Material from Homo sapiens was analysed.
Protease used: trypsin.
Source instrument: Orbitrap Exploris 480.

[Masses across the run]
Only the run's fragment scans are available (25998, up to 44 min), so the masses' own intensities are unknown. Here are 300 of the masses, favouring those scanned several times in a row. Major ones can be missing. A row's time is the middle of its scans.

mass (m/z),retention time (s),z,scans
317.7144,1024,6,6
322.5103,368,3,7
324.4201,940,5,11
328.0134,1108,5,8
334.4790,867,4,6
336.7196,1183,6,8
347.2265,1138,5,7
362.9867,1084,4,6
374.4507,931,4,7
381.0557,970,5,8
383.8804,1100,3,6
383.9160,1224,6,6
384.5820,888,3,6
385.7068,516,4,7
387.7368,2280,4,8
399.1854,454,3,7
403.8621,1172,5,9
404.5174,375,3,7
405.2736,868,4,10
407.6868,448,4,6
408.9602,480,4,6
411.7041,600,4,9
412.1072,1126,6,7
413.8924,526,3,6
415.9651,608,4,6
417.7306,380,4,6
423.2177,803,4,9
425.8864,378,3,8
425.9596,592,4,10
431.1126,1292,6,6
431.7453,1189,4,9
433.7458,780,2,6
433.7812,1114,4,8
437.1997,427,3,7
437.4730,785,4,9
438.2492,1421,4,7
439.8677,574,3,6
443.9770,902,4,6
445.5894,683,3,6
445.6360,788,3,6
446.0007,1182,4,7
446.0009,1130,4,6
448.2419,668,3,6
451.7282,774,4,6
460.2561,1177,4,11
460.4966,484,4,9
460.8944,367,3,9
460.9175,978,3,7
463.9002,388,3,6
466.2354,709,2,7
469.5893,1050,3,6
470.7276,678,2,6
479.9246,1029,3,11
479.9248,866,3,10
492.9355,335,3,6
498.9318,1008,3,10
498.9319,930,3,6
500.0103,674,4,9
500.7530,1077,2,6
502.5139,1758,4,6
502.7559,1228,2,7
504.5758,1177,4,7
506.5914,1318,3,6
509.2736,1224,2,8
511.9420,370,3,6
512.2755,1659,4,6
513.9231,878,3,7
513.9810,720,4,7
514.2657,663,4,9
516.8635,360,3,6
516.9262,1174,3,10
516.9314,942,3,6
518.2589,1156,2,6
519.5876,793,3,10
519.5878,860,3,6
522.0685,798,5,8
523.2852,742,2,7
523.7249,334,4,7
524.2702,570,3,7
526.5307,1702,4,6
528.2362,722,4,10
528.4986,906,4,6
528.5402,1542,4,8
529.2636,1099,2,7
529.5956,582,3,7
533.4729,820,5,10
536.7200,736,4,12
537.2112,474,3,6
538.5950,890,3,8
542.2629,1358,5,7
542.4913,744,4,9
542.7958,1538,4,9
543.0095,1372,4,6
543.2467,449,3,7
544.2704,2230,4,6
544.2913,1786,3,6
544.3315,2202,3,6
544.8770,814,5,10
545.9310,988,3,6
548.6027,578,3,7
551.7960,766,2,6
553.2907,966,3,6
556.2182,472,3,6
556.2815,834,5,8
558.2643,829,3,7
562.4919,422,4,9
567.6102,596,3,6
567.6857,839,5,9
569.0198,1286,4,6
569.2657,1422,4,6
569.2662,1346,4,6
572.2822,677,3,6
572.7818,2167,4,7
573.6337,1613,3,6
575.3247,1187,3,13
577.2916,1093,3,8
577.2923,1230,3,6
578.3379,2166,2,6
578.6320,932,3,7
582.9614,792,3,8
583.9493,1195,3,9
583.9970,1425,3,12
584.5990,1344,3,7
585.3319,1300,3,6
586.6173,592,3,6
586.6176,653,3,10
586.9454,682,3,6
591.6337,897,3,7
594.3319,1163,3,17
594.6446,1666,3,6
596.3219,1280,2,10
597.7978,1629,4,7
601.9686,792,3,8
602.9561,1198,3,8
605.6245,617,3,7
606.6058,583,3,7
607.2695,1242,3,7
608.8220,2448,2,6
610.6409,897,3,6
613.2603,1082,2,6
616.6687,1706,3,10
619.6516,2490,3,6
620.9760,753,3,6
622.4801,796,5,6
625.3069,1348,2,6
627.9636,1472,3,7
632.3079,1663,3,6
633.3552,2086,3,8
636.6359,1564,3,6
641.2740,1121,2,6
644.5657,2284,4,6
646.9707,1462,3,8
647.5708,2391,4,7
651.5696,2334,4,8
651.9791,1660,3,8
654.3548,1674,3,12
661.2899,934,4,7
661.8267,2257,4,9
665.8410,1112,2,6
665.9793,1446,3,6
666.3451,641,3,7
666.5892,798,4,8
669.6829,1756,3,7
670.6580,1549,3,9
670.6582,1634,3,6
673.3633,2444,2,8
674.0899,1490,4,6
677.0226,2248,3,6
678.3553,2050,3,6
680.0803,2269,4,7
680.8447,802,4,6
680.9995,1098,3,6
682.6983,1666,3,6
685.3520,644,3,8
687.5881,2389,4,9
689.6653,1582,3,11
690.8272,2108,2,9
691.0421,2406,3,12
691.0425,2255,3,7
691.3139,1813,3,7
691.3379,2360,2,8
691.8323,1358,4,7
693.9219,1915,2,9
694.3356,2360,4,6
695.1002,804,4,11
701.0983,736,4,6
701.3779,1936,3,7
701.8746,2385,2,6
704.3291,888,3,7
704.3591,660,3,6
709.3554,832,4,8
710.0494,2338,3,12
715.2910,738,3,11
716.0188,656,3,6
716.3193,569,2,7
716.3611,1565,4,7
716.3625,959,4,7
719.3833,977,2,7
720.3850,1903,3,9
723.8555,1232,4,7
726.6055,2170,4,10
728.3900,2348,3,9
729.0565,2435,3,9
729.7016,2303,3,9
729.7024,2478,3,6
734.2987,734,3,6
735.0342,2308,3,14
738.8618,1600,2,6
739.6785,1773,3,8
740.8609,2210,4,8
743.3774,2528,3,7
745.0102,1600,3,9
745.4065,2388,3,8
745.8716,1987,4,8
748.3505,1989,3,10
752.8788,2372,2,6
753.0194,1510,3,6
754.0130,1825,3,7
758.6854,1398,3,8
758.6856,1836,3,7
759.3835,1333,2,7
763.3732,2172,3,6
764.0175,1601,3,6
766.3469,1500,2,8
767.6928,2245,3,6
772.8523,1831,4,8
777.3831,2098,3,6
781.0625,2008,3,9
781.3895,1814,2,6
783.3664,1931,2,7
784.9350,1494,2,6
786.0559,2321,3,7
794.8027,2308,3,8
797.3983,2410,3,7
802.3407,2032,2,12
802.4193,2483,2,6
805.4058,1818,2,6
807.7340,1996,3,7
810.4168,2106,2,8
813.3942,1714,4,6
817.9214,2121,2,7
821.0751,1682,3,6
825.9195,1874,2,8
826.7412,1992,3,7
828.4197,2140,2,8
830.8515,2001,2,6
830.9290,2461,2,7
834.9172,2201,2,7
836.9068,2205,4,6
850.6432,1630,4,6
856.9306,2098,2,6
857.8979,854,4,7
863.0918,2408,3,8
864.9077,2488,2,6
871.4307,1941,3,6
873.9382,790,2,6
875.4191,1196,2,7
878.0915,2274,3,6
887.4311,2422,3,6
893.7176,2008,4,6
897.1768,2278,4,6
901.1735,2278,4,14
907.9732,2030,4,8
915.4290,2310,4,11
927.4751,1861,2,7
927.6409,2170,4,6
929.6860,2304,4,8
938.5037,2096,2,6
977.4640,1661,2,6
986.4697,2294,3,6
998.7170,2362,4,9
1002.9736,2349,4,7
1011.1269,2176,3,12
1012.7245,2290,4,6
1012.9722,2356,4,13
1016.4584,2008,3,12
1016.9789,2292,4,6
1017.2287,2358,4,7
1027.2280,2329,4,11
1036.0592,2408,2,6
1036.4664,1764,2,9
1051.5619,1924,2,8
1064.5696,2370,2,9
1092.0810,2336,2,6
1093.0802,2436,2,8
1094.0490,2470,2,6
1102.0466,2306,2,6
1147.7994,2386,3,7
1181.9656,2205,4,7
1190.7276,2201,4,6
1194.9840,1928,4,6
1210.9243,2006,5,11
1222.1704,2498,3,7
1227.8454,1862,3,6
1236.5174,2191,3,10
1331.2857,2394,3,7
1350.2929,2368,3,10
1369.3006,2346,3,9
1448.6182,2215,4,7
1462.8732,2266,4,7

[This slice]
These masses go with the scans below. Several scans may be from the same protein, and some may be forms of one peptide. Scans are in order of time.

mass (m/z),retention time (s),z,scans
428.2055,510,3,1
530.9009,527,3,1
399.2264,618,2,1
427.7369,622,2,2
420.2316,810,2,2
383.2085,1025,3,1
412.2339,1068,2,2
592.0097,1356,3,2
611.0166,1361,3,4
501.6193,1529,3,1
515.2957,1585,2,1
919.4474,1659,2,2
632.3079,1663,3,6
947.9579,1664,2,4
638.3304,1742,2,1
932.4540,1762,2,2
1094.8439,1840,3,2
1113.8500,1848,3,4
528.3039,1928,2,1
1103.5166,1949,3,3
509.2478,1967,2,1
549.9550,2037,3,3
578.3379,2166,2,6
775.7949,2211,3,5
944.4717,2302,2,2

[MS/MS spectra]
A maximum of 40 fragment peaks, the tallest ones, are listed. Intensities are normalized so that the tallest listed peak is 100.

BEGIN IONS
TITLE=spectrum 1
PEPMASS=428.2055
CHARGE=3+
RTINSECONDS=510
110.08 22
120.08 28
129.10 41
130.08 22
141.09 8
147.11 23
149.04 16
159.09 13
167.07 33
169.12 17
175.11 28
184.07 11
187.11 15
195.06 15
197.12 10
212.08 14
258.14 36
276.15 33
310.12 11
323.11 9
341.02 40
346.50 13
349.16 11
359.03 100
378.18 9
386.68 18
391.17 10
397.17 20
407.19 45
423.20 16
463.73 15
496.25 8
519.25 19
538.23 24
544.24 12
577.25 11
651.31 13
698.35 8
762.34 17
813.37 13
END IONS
Identified fragments: {"147.11": "y1", "276.15": "y2", "698.35": "y5", "813.37": "y6", "407.19": "y6 2+", "463.73": "y7 2+", "258.14": "y2-H2O", "519.25": "y8-NH3 2+", "423.20": "int. IDH[+57.0215]", "538.23": "int. DH[+57.0215]ID"}
Peptide call: NNQIDH[+57.0215]IDEK, probability 0.60 / NNQIDHID[+57.0215]EK, probability 0.10 / something else, probability 0.30
The site of the modification is ambiguous.
Source protein: Lumican (LUM, P51884), if the peptide is right

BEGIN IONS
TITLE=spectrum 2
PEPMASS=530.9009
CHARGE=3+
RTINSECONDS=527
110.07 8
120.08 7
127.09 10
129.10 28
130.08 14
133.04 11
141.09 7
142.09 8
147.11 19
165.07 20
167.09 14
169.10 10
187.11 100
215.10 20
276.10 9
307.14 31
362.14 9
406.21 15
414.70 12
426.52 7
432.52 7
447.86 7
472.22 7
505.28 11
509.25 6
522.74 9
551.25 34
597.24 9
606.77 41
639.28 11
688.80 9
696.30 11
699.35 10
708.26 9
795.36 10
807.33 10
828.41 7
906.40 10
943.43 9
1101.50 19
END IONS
Identified fragments: {"147.11": "y1", "307.14": "y2", "406.21": "y3", "505.28": "y4", "699.35": "y5", "828.41": "y6", "414.70": "y6 2+", "943.43": "y7", "472.22": "y7 2+", "522.74": "y8 2+", "1101.50": "y9", "551.25": "y9 2+", "688.80": "y11 2+", "215.10": "b2", "362.14": "b3", "606.77": "y10-NH3 2+", "187.11": "a2", "276.10": "int. M[+15.9949]Q", "110.07": "immonium H", "133.04": "immonium C(cam)"}
Peptide call: DVM[+15.9949]QGTDEH[+57.0215]VVC[+57.0215]K, probability 0.85 / something else, probability 0.15
Source protein: Immunoglobulin heavy constant mu (IGHM, P01871)

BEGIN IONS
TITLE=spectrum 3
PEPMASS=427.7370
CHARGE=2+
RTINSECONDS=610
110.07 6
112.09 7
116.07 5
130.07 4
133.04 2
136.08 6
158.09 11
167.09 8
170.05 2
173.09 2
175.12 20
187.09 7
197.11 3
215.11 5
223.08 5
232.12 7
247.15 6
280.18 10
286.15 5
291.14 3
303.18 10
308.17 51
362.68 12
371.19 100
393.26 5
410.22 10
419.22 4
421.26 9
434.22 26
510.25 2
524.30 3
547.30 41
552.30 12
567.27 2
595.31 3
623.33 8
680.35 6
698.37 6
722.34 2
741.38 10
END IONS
Identified fragments: {"175.12": "y1", "303.18": "y3", "434.22": "y4", "547.30": "y5", "741.38": "y6", "371.19": "y6 2+", "308.17": "b2", "421.26": "b3", "552.30": "b4", "623.33": "b5", "680.35": "b6", "158.09": "y1-NH3", "215.11": "y2-NH3", "286.15": "y3-NH3", "362.68": "y6-NH3 2+", "280.18": "a2", "393.26": "a3", "524.30": "a4", "419.22": "parent-NH3 2+", "510.25": "int. H[+57.0215]IMA", "110.07": "immonium H", "112.09": "immonium R-NH3"}
Peptide call: LH[+57.0215]IMAGR, probability 0.90
Source protein: Hemopexin (HPX, P02790) (or a close relative)

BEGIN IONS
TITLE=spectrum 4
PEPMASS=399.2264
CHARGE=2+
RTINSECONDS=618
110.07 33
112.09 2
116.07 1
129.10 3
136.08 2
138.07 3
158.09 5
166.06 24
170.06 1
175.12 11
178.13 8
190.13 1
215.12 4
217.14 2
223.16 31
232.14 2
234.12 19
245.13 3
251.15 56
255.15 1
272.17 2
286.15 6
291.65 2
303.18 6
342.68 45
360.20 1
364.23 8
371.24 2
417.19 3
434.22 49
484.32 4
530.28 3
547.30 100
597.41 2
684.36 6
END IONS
Against scan 3, the neutral mass is about 57.02 Da lighter. Shared peaks include scan 3's y1, y3, y4 and y5. Shifted by that mass, divided by the ion's charge: that scan's b2 to 251.15, y6 to 684.36, y6 2+ to 342.68.
Identified fragments: {"175.12": "y1", "232.14": "y2", "303.18": "y3", "434.22": "y4", "547.30": "y5", "684.36": "y6", "342.68": "y6 2+", "251.15": "b2", "158.09": "y1-NH3", "215.12": "y2-NH3", "286.15": "y3-NH3", "417.19": "y4-NH3", "530.28": "y5-NH3", "223.16": "a2", "217.14": "int. IM-CO", "245.13": "int. IM", "110.07": "immonium H", "112.09": "immonium R-NH3"}
Peptide call: LHIMAGR, probability 0.99
Source protein: Hemopexin (HPX, P02790) (or a close relative)

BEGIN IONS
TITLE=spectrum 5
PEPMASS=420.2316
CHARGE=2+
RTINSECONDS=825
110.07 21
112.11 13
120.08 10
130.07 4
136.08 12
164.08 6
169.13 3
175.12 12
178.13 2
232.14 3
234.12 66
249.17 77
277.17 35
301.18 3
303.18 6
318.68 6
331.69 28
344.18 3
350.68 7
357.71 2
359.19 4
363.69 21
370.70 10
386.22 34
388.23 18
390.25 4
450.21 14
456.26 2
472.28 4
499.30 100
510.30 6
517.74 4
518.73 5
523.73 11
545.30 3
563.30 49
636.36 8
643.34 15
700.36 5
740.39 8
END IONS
Against scan 4, the neutral mass is about 42.01 Da heavier. Shared peaks include that scan's y1, y2 and y3.
Identified fragments: {"175.12": "y1", "232.14": "y2", "303.18": "y3", "450.21": "y4", "563.30": "y5", "700.36": "y6", "350.68": "y6 2+", "277.17": "b2", "390.25": "b3", "386.22": "y4-CH4SO", "499.30": "y5-CH4SO", "636.36": "y6-CH4SO", "318.68": "y6-CH4SO 2+", "249.17": "a2", "388.23": "parent-CH4SO 2+", "110.07": "immonium H"}
Peptide call: [+26.0157]-LHIM[+15.9949]AGR, probability 0.90
Source protein: Hemopexin (HPX, P02790) (or a close relative)

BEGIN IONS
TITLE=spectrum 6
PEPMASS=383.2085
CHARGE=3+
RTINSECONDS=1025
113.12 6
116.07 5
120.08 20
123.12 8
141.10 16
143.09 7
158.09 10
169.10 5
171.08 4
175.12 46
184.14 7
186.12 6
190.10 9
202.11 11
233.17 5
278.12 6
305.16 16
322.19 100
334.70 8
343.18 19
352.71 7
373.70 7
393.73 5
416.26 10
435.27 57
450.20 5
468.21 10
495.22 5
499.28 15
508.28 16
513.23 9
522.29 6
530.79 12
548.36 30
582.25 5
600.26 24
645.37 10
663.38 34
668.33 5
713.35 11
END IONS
Identified fragments: {"175.12": "y1", "322.19": "y2", "435.27": "y3", "548.36": "y4", "600.26": "b5", "713.35": "b6", "158.09": "y1-NH3", "305.16": "y2-NH3", "508.28": "y8-H2O 2+", "582.25": "b5-H2O", "120.08": "immonium F"}
Peptide call: NQEDIILFR, probability 0.95
Source protein: Regulator of nonsense transcripts 3B (UPF3B, Q9BZI7)

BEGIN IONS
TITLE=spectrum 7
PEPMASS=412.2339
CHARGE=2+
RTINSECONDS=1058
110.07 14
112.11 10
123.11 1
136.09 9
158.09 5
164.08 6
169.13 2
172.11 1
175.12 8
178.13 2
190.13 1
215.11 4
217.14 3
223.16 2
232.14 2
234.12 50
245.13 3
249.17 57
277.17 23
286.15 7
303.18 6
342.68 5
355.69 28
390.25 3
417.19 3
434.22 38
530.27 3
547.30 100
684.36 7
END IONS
Against scan 5, this peptide measures about 16.00 Da lighter. The peaks in common include that scan's b2, b3, y1 and y3. Shifted by that mass, divided by the ion's charge: scan 5's y4 to 434.22, y5 to 547.30, y6 to 684.36, y6 2+ to 342.68.
Identified fragments: {"175.12": "y1", "303.18": "y3", "434.22": "y4", "547.30": "y5", "684.36": "y6", "342.68": "y6 2+", "277.17": "b2", "390.25": "b3", "158.09": "y1-NH3", "215.11": "y2-NH3", "286.15": "y3-NH3", "417.19": "y4-NH3", "530.27": "y5-NH3", "249.17": "a2", "217.14": "int. IM-CO", "245.13": "int. IM", "110.07": "immonium H"}
Peptide call: [+26.0157]-LHIMAGR, probability 0.90
Source protein: Hemopexin (HPX, P02790) (or a close relative)

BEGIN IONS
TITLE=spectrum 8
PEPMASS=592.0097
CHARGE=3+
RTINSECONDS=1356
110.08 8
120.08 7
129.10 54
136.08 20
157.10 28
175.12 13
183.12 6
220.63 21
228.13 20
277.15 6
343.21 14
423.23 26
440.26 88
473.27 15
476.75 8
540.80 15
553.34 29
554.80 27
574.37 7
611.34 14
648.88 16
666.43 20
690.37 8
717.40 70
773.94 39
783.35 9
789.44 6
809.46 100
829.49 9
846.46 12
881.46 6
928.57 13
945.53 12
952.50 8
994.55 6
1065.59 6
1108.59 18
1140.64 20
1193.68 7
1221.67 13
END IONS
Identified fragments: {"175.12": "y1", "343.21": "y3", "440.26": "y4", "220.63": "y4 2+", "553.34": "y5", "666.43": "y6", "829.49": "y7", "928.57": "y8", "1140.64": "y10", "648.88": "y11 2+", "717.40": "y12 2+", "773.94": "y13 2+", "809.46": "y14 2+", "228.13": "b3", "846.46": "b8", "945.53": "b9", "473.27": "b9 2+", "1108.59": "b10", "554.80": "b10 2+", "1221.67": "b11", "611.34": "b11 2+", "423.23": "y4-NH3", "129.10": "a2", "1193.68": "a11", "136.08": "immonium Y"}
Peptide call: GVALHRPDVYLLPPAR, probability 0.99
Source protein: Immunoglobulin heavy constant mu (IGHM, P01871) (or a close relative)

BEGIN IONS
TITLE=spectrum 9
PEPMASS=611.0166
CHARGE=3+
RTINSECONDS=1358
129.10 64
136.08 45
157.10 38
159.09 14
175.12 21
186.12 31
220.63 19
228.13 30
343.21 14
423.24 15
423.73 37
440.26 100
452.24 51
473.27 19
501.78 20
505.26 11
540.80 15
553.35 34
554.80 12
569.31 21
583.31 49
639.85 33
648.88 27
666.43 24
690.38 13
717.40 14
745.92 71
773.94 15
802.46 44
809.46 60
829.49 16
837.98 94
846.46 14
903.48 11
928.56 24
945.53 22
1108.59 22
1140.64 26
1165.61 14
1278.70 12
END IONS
Against scan 8, this peptide measures about 57.02 Da heavier. Shared peaks include scan 8's y4, y4 2+, y5, y6, y7, y8, y10 and y11 2+. Shifted by that mass, divided by the ion's charge: that scan's b8 to 903.48, b9 2+ to 501.78, b10 to 1165.61, b10 2+ to 583.31, b11 to 1278.70.
Identified fragments: {"175.12": "y1", "343.21": "y3", "440.26": "y4", "220.63": "y4 2+", "553.35": "y5", "666.43": "y6", "829.49": "y7", "928.56": "y8", "1140.64": "y10", "648.88": "y11 2+", "745.92": "y12 2+", "802.46": "y13 2+", "837.98": "y14 2+", "157.10": "b2", "228.13": "b3", "903.48": "b8", "452.24": "b8 2+", "501.78": "b9 2+", "1165.61": "b10", "583.31": "b10 2+", "1278.70": "b11", "639.85": "b11 2+", "423.24": "y4-NH3", "129.10": "a2", "136.08": "immonium Y"}
Peptide call: GVALH[+57.0215]RPDVYLLPPAR, probability 0.75 / something else, probability 0.25
Source protein: Immunoglobulin heavy constant mu (IGHM, P01871) (or a close relative), if the peptide is right

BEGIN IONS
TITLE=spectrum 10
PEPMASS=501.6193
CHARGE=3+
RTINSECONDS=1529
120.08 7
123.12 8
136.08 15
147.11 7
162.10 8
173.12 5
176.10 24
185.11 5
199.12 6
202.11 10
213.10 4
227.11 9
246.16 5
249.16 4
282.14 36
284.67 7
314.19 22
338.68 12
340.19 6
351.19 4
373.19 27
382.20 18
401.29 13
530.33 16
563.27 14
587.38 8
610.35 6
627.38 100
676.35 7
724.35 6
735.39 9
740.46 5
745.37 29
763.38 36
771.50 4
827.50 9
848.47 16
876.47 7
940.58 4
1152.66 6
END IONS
Identified fragments: {"401.29": "y3", "530.33": "y4", "627.38": "y5", "314.19": "y5 2+", "740.46": "y6", "827.50": "y7", "940.58": "y8", "1152.66": "y10", "351.19": "b2", "176.10": "b2 2+", "563.27": "b4", "282.14": "b4 2+", "676.35": "b5", "338.68": "b5 2+", "763.38": "b6", "382.20": "b6 2+", "876.47": "b7", "745.37": "b6-H2O", "373.19": "b6-H2O 2+", "735.39": "a6", "848.47": "a7", "340.19": "int. IPE"}
Peptide call: [+57.0215]-RHPDLSIPELLR, probability 0.50 / RH[+57.0215]PDLSIPELLR, probability 0.20 / something else, probability 0.30
The site of the modification is ambiguous.
Source protein: Afamin (AFM, P43652), if the peptide is right

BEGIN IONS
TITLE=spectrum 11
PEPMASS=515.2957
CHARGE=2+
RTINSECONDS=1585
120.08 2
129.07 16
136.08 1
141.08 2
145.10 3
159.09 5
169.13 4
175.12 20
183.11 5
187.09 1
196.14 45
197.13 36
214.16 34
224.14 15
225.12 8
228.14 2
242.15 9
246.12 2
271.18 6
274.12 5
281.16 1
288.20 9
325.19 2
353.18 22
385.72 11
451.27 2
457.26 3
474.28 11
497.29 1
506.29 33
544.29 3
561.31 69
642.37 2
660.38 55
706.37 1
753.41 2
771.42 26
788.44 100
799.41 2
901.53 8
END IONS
Identified fragments: {"175.12": "y1", "288.20": "y2", "474.28": "y3", "561.31": "y4", "281.16": "y4 2+", "660.38": "y5", "788.44": "y6", "901.53": "y7", "451.27": "y7 2+", "242.15": "b2", "271.18": "y2-NH3", "457.26": "y3-NH3", "544.29": "y4-NH3", "642.37": "y5-H2O", "771.42": "y6-NH3", "385.72": "y6-H2O 2+", "224.14": "b2-H2O", "225.12": "b2-NH3", "353.18": "b3-NH3", "214.16": "a2", "506.29": "parent-H2O 2+", "228.14": "int. QV", "246.12": "int. SW-CO", "274.12": "int. SW", "159.09": "immonium W"}
Peptide call: QIQVSWLR, probability 0.99
Source protein: Immunoglobulin heavy constant mu (IGHM, P01871)

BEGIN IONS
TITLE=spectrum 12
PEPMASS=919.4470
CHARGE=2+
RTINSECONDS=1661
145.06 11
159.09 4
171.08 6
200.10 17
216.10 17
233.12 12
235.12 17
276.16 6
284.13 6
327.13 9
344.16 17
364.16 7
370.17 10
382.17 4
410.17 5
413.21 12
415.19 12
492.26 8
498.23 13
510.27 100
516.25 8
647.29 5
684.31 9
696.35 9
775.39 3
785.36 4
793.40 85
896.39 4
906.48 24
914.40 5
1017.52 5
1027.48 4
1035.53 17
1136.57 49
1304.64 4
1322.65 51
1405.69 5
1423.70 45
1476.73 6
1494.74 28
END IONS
Identified fragments: {"276.16": "y2", "413.21": "y3", "510.27": "y4", "696.35": "y5", "793.40": "y6", "906.48": "y7", "1035.53": "y8", "1136.57": "y9", "1322.65": "y10", "1423.70": "y11", "1494.74": "y12", "145.06": "b2", "216.10": "b3", "344.16": "b4", "415.19": "b5", "516.25": "b6", "492.26": "y4-H2O", "775.39": "y6-H2O", "1017.52": "y8-H2O", "1304.64": "y10-H2O", "1405.69": "y11-H2O", "1476.73": "y12-H2O", "327.13": "b4-NH3", "498.23": "b6-H2O", "684.31": "b7-H2O", "785.36": "b8-H2O", "914.40": "b9-H2O", "1027.48": "b10-H2O", "200.10": "int. AQ", "235.12": "int. PH", "364.16": "int. PHE", "647.29": "int. PWPHE", "159.09": "immonium W"}
Peptide call: SGAQATWTELPWPHEK, probability 0.99
Source protein: Hemopexin (HPX, P02790)

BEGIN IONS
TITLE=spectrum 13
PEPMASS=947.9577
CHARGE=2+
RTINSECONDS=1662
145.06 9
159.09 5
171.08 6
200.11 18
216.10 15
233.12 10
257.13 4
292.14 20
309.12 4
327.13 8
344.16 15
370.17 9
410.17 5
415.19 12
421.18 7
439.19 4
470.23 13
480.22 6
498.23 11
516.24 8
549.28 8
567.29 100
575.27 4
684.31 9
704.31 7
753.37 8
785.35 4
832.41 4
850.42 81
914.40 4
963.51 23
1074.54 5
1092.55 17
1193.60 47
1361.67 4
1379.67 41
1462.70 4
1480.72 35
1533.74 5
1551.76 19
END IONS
Relative to scan 12, this peptide measures about 57.02 Da heavier. Shared peaks include that scan's b2, b3, b4, b5 and b6. Shifted by that mass: scan 12's y3 to 470.23, y4 to 567.29, y5 to 753.37, y6 to 850.42, y7 to 963.51.
Identified fragments: {"470.23": "y3", "567.29": "y4", "753.37": "y5", "850.42": "y6", "963.51": "y7", "1092.55": "y8", "1193.60": "y9", "1379.67": "y10", "1480.72": "y11", "1551.76": "y12", "145.06": "b2", "216.10": "b3", "344.16": "b4", "415.19": "b5", "516.24": "b6", "549.28": "y4-H2O", "832.41": "y6-H2O", "1074.54": "y8-H2O", "1361.67": "y10-H2O", "1462.70": "y11-H2O", "1533.74": "y12-H2O", "327.13": "b4-NH3", "498.23": "b6-H2O", "684.31": "b7-H2O", "785.35": "b8-H2O", "914.40": "b9-H2O", "257.13": "int. GAQ", "292.14": "int. PH[+57.0215]", "421.18": "int. PH[+57.0215]E", "575.27": "int. PWPH[+57.0215]", "704.31": "int. PWPH[+57.0215]E", "159.09": "immonium W"}
Peptide call: SGAQATWTELPWPH[+57.0215]EK, probability 0.55 / SGAQATWTELPWPHE[+57.0215]K, probability 0.15 / something else, probability 0.30
The site of the modification is ambiguous.
Source protein: Hemopexin (HPX, P02790), if the peptide is right

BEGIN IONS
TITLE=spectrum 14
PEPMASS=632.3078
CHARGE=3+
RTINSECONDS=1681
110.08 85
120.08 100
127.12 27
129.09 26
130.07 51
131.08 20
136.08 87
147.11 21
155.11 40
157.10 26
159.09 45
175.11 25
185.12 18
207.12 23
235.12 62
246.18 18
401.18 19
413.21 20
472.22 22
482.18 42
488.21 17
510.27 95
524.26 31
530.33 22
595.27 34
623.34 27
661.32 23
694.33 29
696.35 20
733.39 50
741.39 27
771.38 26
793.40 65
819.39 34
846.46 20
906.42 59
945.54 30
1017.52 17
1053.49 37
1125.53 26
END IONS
Identified fragments: {"147.11": "y1", "413.21": "y3", "510.27": "y4", "696.35": "y5", "793.40": "y6", "401.18": "b4", "472.22": "b5", "1017.52": "y8-H2O"}
Peptide call: [+57.0215]-SGAQATWTELPWPHEK, probability 0.40 / something else, probability 0.60
Source protein: Hemopexin (HPX, P02790), if the peptide is right

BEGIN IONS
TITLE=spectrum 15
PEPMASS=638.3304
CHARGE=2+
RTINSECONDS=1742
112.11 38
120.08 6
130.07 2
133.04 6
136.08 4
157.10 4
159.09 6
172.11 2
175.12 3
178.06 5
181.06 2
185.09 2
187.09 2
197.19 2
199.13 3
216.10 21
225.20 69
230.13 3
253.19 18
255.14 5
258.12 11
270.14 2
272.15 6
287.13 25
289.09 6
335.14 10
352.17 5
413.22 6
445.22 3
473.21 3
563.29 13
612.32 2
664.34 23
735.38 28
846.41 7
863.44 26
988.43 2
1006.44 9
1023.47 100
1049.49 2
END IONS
Identified fragments: {"175.12": "y1", "563.29": "y5", "664.34": "y6", "735.38": "y7", "863.44": "y8", "1023.47": "y9", "253.19": "b2", "413.22": "b3", "612.32": "b5", "255.14": "y2-NH3", "846.41": "y8-NH3", "1006.44": "y9-NH3", "112.11": "a1", "225.20": "a2", "185.09": "int. SP", "289.09": "int. C[+57.0215]Q", "120.08": "immonium F", "133.04": "immonium C(cam)"}
Peptide call: [+26.0157]-LIC[+57.0215]QATGFSPR, probability 0.85 / something else, probability 0.15
Source protein: Immunoglobulin heavy constant mu (IGHM, P01871) (or a close relative)

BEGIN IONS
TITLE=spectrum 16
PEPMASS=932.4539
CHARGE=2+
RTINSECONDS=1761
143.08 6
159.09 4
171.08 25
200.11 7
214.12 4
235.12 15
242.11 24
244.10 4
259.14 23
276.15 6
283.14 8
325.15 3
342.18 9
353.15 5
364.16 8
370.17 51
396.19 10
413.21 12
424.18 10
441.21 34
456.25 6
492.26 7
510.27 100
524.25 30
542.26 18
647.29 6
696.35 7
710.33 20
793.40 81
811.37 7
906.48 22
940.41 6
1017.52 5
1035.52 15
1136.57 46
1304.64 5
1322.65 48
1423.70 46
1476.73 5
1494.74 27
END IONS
Against scan 12, this peptide measures about 26.01 Da heavier. The peaks in common include scan 12's y5, y6, y7, y8, y9, y10, y11 and y12. Shifted by that mass: that scan's b2 to 171.08, b3 to 242.11, b4 to 370.17, b5 to 441.21, b6 to 542.26.
Identified fragments: {"276.15": "y2", "413.21": "y3", "510.27": "y4", "696.35": "y5", "793.40": "y6", "906.48": "y7", "1035.52": "y8", "1136.57": "y9", "1322.65": "y10", "1423.70": "y11", "1494.74": "y12", "171.08": "b2", "242.11": "b3", "370.17": "b4", "441.21": "b5", "542.26": "b6", "396.19": "y3-NH3", "492.26": "y4-H2O", "1017.52": "y8-H2O", "1304.64": "y10-H2O", "1476.73": "y12-H2O", "353.15": "b4-NH3", "424.18": "b5-NH3", "524.25": "b6-H2O", "710.33": "b7-H2O", "811.37": "b8-H2O", "940.41": "b9-H2O", "143.08": "a2", "214.12": "a3", "342.18": "a4", "235.12": "int. PH", "364.16": "int. PHE", "647.29": "int. PWPHE"}
Peptide call: [+26.0157]-SGAQATWTELPWPHEK, probability 0.80 / something else, probability 0.20
Source protein: Hemopexin (HPX, P02790), if the peptide is right

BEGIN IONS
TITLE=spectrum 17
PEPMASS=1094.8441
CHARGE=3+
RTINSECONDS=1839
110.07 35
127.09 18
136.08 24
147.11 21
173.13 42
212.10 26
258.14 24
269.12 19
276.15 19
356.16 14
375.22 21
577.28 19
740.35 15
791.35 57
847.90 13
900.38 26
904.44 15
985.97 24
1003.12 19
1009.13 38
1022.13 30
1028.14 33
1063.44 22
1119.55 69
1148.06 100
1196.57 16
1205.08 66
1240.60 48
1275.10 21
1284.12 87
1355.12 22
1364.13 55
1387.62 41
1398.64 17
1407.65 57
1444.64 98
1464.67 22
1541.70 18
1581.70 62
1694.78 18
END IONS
Identified fragments: {"147.11": "y1", "276.15": "y2", "375.22": "y3", "577.28": "y5", "740.35": "y6", "900.38": "y7", "1063.44": "y8", "1387.62": "y11", "1444.64": "y12", "1581.70": "y13", "791.35": "y13 2+", "1694.78": "y14", "847.90": "y14 2+", "904.44": "y15 2+", "985.97": "y16 2+", "1119.55": "y19 2+", "1148.06": "y20 2+", "1205.08": "y21 2+", "1240.60": "y22 2+", "1284.12": "y23 2+", "1364.13": "y24 2+", "1407.65": "y25 2+", "1464.67": "y26 2+", "1009.13": "y27 3+", "1541.70": "y28 2+", "1028.14": "y28 3+", "258.14": "b3", "1196.57": "y21-NH3 2+", "1275.10": "y23-H2O 2+", "1355.12": "y24-H2O 2+", "1398.64": "y25-H2O 2+", "173.13": "a2", "212.10": "int. PN", "269.12": "int. GPN", "356.16": "int. GPNS", "110.07": "immonium H", "136.08": "immonium Y"}
Peptide call: SLGPNSC[+57.0215]SANGPGLYLIHGPNLYC[+57.0215]YSDVEK, probability 0.99
Source protein: Hemopexin (HPX, P02790)

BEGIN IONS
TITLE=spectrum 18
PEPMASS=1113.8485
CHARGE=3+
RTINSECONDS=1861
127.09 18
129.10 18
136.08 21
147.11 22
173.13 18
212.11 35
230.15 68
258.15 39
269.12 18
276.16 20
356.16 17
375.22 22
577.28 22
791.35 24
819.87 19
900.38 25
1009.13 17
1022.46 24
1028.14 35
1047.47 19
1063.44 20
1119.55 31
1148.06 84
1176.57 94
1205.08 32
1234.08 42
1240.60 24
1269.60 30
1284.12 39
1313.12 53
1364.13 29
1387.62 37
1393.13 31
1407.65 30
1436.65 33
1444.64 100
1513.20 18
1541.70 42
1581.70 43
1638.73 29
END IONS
Identified fragments: {"147.11": "y1", "276.16": "y2", "375.22": "y3", "577.28": "y5", "900.38": "y7", "1063.44": "y8", "1387.62": "y11", "1444.64": "y12", "1581.70": "y13", "791.35": "y13 2+", "1119.55": "y19 2+", "1148.06": "y20 2+", "1205.08": "y21 2+", "1240.60": "y22 2+", "1284.12": "y23 2+", "1364.13": "y24 2+", "1407.65": "y25 2+", "1513.20": "y27 2+", "1009.13": "y27 3+", "1541.70": "y28 2+", "1028.14": "y28 3+", "258.15": "b2", "230.15": "a2", "269.12": "int. GPN", "356.16": "int. GPNS", "136.08": "immonium Y"}
Peptide call: [+57.0215]-SLGPNSC[+57.0215]SANGPGLYLIHGPNLYC[+57.0215]YSDVEK, probability 0.50 / something else, probability 0.50
Source protein: Hemopexin (HPX, P02790), if the peptide is right

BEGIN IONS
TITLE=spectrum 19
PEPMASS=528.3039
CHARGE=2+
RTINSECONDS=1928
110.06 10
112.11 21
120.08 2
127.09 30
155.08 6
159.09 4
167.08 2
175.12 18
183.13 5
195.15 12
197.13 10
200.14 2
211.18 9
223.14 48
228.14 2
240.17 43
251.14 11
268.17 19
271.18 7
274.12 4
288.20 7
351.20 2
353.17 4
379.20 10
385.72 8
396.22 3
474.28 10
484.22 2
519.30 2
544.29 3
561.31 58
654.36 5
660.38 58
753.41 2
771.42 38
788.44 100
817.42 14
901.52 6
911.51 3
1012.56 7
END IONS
Relative to scan 11, this peptide measures about 26.02 Da heavier. Recurring here: scan 11's y1, y2, y3, y4, y5, y6 and y7. Moved by the same mass: scan 11's b2 to 268.17.
Identified fragments: {"175.12": "y1", "288.20": "y2", "474.28": "y3", "561.31": "y4", "660.38": "y5", "788.44": "y6", "901.52": "y7", "155.08": "b1", "268.17": "b2", "396.22": "b3", "271.18": "y2-NH3", "544.29": "y4-NH3", "771.42": "y6-NH3", "385.72": "y6-H2O 2+", "251.14": "b2-NH3", "379.20": "b3-NH3", "127.09": "a1", "240.17": "a2", "519.30": "parent-H2O 2+", "200.14": "int. QV-CO", "228.14": "int. QV", "274.12": "int. SW", "159.09": "immonium W"}
Peptide call: [+26.0157]-QIQVSWLR, probability 0.85 / something else, probability 0.15
Source protein: Immunoglobulin heavy constant mu (IGHM, P01871)

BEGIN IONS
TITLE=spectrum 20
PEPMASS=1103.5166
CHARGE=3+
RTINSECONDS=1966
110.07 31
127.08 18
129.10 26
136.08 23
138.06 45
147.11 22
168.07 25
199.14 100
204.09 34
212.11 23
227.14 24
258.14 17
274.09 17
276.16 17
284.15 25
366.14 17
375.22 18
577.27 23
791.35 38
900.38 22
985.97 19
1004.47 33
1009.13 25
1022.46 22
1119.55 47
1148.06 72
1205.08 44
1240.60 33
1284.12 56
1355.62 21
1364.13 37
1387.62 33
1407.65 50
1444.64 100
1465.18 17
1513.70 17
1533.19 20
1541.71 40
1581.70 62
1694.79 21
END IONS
Relative to scan 17, the neutral mass is about 26.02 Da heavier. Recurring here: scan 17's y19 2+, y20 2+, y22 2+, y23 2+, y24 2+, y25 2+, y27 3+ and y28 2+.
Identified fragments: {"147.11": "y1", "276.16": "y2", "375.22": "y3", "1387.62": "y11", "1444.64": "y12", "1581.70": "y13", "791.35": "y13 2+", "1694.79": "y14", "985.97": "y16 2+", "1119.55": "y19 2+", "1148.06": "y20 2+", "1240.60": "y22 2+", "1284.12": "y23 2+", "1364.13": "y24 2+", "1407.65": "y25 2+", "1009.13": "y27 3+", "1541.71": "y28 2+", "227.14": "b2", "1205.08": "b23 2+", "258.14": "y2-H2O", "1355.62": "y24-NH3 2+", "1533.19": "y28-NH3 2+", "199.14": "a2", "110.07": "immonium H", "136.08": "immonium Y"}
Peptide call: [+26.0157]-SLGPNSC[+57.0215]SANGPGLYLIHGPNLYC[+57.0215]YSDVEK, probability 0.60 / something else, probability 0.40
Source protein: Hemopexin (HPX, P02790), if the peptide is right

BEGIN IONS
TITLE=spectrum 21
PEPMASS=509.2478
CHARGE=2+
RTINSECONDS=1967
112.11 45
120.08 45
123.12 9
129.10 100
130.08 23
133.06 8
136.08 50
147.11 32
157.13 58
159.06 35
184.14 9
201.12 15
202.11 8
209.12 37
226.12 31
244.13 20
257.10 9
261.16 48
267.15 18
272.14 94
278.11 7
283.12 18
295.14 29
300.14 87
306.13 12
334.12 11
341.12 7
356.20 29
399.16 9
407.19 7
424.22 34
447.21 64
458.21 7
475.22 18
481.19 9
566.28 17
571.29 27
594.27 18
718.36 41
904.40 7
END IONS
Identified fragments: {"147.11": "y1", "261.16": "y2", "424.22": "y3", "571.29": "y4", "718.36": "y5", "300.14": "b2", "447.21": "b3", "594.27": "b4", "129.10": "y1-H2O", "130.08": "y1-NH3", "244.13": "y2-NH3", "407.19": "y3-NH3", "112.11": "a1", "272.14": "a2", "566.28": "a4", "267.15": "int. FF-CO", "278.11": "int. YN", "295.14": "int. FF", "120.08": "immonium F", "136.08": "immonium Y"}
Peptide call: [+26.0157]-LC[+57.0215]FFYNK, probability 0.90
Source protein: Afamin (AFM, P43652)

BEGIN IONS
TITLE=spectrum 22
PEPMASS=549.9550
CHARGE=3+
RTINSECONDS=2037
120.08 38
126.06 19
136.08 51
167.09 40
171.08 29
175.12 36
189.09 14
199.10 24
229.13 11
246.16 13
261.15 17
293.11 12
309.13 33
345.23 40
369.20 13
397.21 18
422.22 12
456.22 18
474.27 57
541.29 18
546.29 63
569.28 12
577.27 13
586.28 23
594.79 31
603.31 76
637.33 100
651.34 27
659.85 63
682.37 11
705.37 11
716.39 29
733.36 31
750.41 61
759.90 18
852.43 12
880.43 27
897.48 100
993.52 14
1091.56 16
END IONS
Identified fragments: {"175.12": "y1", "246.16": "y2", "345.23": "y3", "474.27": "y4", "637.33": "y5", "750.41": "y6", "897.48": "y7", "1091.56": "y8", "546.29": "y8 2+", "603.31": "y9 2+", "659.85": "y10 2+", "716.39": "y11 2+", "759.90": "y12 2+", "229.13": "y2-NH3", "594.79": "y9-NH3 2+", "651.34": "y10-NH3 2+", "733.36": "b6-H2O", "880.43": "b7-H2O", "993.52": "b8-H2O", "189.09": "a2", "293.11": "int. YE", "309.13": "int. NH[+57.0215]", "422.22": "int. LNH[+57.0215]", "569.28": "int. LNH[+57.0215]F", "120.08": "immonium F", "136.08": "immonium Y"}
Peptide call: ESLLNH[+57.0215]FLYEVAR, probability 0.90
Source protein: Afamin (AFM, P43652)

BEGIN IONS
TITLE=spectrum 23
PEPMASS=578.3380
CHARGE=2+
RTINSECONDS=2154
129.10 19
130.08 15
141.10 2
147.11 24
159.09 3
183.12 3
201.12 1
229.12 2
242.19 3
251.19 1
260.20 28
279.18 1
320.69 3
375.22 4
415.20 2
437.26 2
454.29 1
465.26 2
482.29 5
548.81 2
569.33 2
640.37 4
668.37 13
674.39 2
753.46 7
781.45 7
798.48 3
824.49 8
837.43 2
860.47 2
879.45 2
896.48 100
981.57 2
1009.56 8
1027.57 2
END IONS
Identified fragments: {"147.11": "y1", "260.20": "y2", "375.22": "y3", "674.39": "y5", "860.47": "y6", "183.12": "b1", "482.29": "b3", "668.37": "b4", "781.45": "b5", "896.48": "b6", "1009.56": "b7", "129.10": "y1-H2O", "242.19": "y2-H2O", "279.18": "b2-NH3", "465.26": "b3-NH3", "879.45": "b6-NH3", "454.29": "a3", "640.37": "a4", "753.46": "a5", "981.57": "a7", "569.33": "parent-H2O 2+", "201.12": "int. LD-CO", "229.12": "int. LD", "415.20": "int. WLD", "159.09": "immonium W"}
Peptide call: [+26.0157]-RLWWLDLK, probability 0.90
Source protein: Hemopexin (HPX, P02790)

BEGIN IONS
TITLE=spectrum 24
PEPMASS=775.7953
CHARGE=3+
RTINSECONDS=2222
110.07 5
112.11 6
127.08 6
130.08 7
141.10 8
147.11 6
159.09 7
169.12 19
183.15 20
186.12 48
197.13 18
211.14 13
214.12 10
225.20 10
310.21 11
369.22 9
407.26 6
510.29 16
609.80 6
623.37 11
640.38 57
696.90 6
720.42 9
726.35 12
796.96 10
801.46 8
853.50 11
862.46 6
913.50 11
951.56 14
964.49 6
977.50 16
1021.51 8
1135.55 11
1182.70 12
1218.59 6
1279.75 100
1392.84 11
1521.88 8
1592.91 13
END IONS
Identified fragments: {"369.22": "y3", "801.46": "y7", "1182.70": "y10", "1279.75": "y11", "640.38": "y11 2+", "1392.84": "y12", "1521.88": "y13", "1592.91": "y14", "796.96": "y14 2+", "853.50": "y15 2+", "951.56": "y17 2+", "214.12": "b2", "186.12": "a2", "197.13": "int. VP", "407.26": "int. VPLP", "510.29": "int. PVIAE", "623.37": "int. PVIAEL"}
Peptide call: NVPLPVIAELPPK[+57.0215]VSVFVPPR, probability 0.70 / something else, probability 0.30
Source protein: Immunoglobulin heavy constant mu (IGHM, P01871) (or a close relative), if the peptide is right

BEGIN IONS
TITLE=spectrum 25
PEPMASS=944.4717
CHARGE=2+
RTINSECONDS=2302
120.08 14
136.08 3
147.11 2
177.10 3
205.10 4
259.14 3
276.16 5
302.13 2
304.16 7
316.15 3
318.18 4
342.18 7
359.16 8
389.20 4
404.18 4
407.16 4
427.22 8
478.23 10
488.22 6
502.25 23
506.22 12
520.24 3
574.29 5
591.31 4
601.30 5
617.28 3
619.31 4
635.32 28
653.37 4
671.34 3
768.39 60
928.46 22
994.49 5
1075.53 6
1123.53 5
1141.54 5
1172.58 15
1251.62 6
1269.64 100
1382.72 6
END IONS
Identified fragments: {"147.11": "y1", "276.16": "y2", "502.25": "y4", "617.28": "y5", "928.46": "y8", "1075.53": "y9", "1172.58": "y10", "1269.64": "y11", "635.32": "y11 2+", "1382.72": "y12", "302.13": "b3", "359.16": "b4", "506.22": "b5", "619.31": "b6", "1251.62": "y11-H2O", "601.30": "b6-H2O", "478.23": "a5", "591.31": "a6", "177.10": "int. GF-CO", "205.10": "int. GF", "318.18": "int. GFL", "427.22": "int. PTLD", "653.37": "int. PPFPTL", "671.34": "int. PFPTLD", "120.08": "immonium F"}
Peptide call: SDVGFLPPFPTLDPEEK, probability 0.99
Source protein: Afamin (AFM, P43652)

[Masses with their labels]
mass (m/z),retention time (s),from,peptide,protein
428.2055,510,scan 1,NNQIDH[+57.0215]IDEK (uncertain),"LUM, if the peptide is right"
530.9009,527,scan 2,DVM[+15.9949]QGTDEH[+57.0215]VVC[+57.0215]K,IGHM
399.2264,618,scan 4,LHIMAGR,HPX (or a close relative)
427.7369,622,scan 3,LH[+57.0215]IMAGR,HPX (or a close relative)
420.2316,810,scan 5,[+26.0157]-LHIM[+15.9949]AGR,HPX (or a close relative)
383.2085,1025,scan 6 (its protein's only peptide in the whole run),NQEDIILFR,UPF3B (rests on one peptide)
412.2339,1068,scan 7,[+26.0157]-LHIMAGR,HPX (or a close relative)
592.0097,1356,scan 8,GVALHRPDVYLLPPAR,IGHM (or a close relative)
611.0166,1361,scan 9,GVALH[+57.0215]RPDVYLLPPAR (uncertain),"IGHM (or a close relative), if the peptide is right"
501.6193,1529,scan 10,[+57.0215]-RHPDLSIPELLR (uncertain),"AFM, if the peptide is right"
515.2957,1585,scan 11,QIQVSWLR,IGHM
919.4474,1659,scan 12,SGAQATWTELPWPHEK,HPX
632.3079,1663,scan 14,[+57.0215]-SGAQATWTELPWPHEK (only a guess),"HPX, if the peptide is right"
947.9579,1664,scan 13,SGAQATWTELPWPH[+57.0215]EK (uncertain),"HPX, if the peptide is right"
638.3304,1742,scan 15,[+26.0157]-LIC[+57.0215]QATGFSPR,IGHM (or a close relative)
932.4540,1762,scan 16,[+26.0157]-SGAQATWTELPWPHEK (uncertain),"HPX, if the peptide is right"
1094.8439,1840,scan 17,SLGPNSC[+57.0215]SANGPGLYLIHGPNLYC[+57.0215]YSDVEK,HPX
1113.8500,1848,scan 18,[+57.0215]-SLGPNSC[+57.0215]SANGPGLYLIHGPNLYC[+57.0215]YSDVEK (only a guess),"HPX, if the peptide is right"
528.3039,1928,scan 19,[+26.0157]-QIQVSWLR,IGHM
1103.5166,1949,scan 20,[+26.0157]-SLGPNSC[+57.0215]SANGPGLYLIHGPNLYC[+57.0215]YSDVEK (uncertain),"HPX, if the peptide is right"
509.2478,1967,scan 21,[+26.0157]-LC[+57.0215]FFYNK,AFM
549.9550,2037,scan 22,ESLLNH[+57.0215]FLYEVAR,AFM
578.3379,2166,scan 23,[+26.0157]-RLWWLDLK,HPX
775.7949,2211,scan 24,NVPLPVIAELPPK[+57.0215]VSVFVPPR (uncertain),"IGHM (or a close relative), if the peptide is right"
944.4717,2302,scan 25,SDVGFLPPFPTLDPEEK,AFM

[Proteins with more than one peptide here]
- Scans 2, 8, 11, 15 and 19: 4 peptides of Immunoglobulin heavy constant mu (IGHM, P01871). These scans cover residues 77-89, 132-150 and 323-338 of its 474 residues. 2 of the peptides could also come from a close relative. Scans 9 and 24 may belong here too.
- Scans 3, 4, 5, 7, 12, 17 and 23: 4 peptides of Hemopexin (HPX, P02790). These scans cover residues 372-402 and 412-441 of its 462 residues. 1 of the peptides could also come from a close relative. Scans 13, 14, 16, 18 and 20 may belong here too.
- Scans 21, 22 and 25: 3 peptides of Afamin (AFM, P43652). These scans cover residues 123-129, 131-147 and 156-168 of its 599 residues. Scan 10 may belong here too.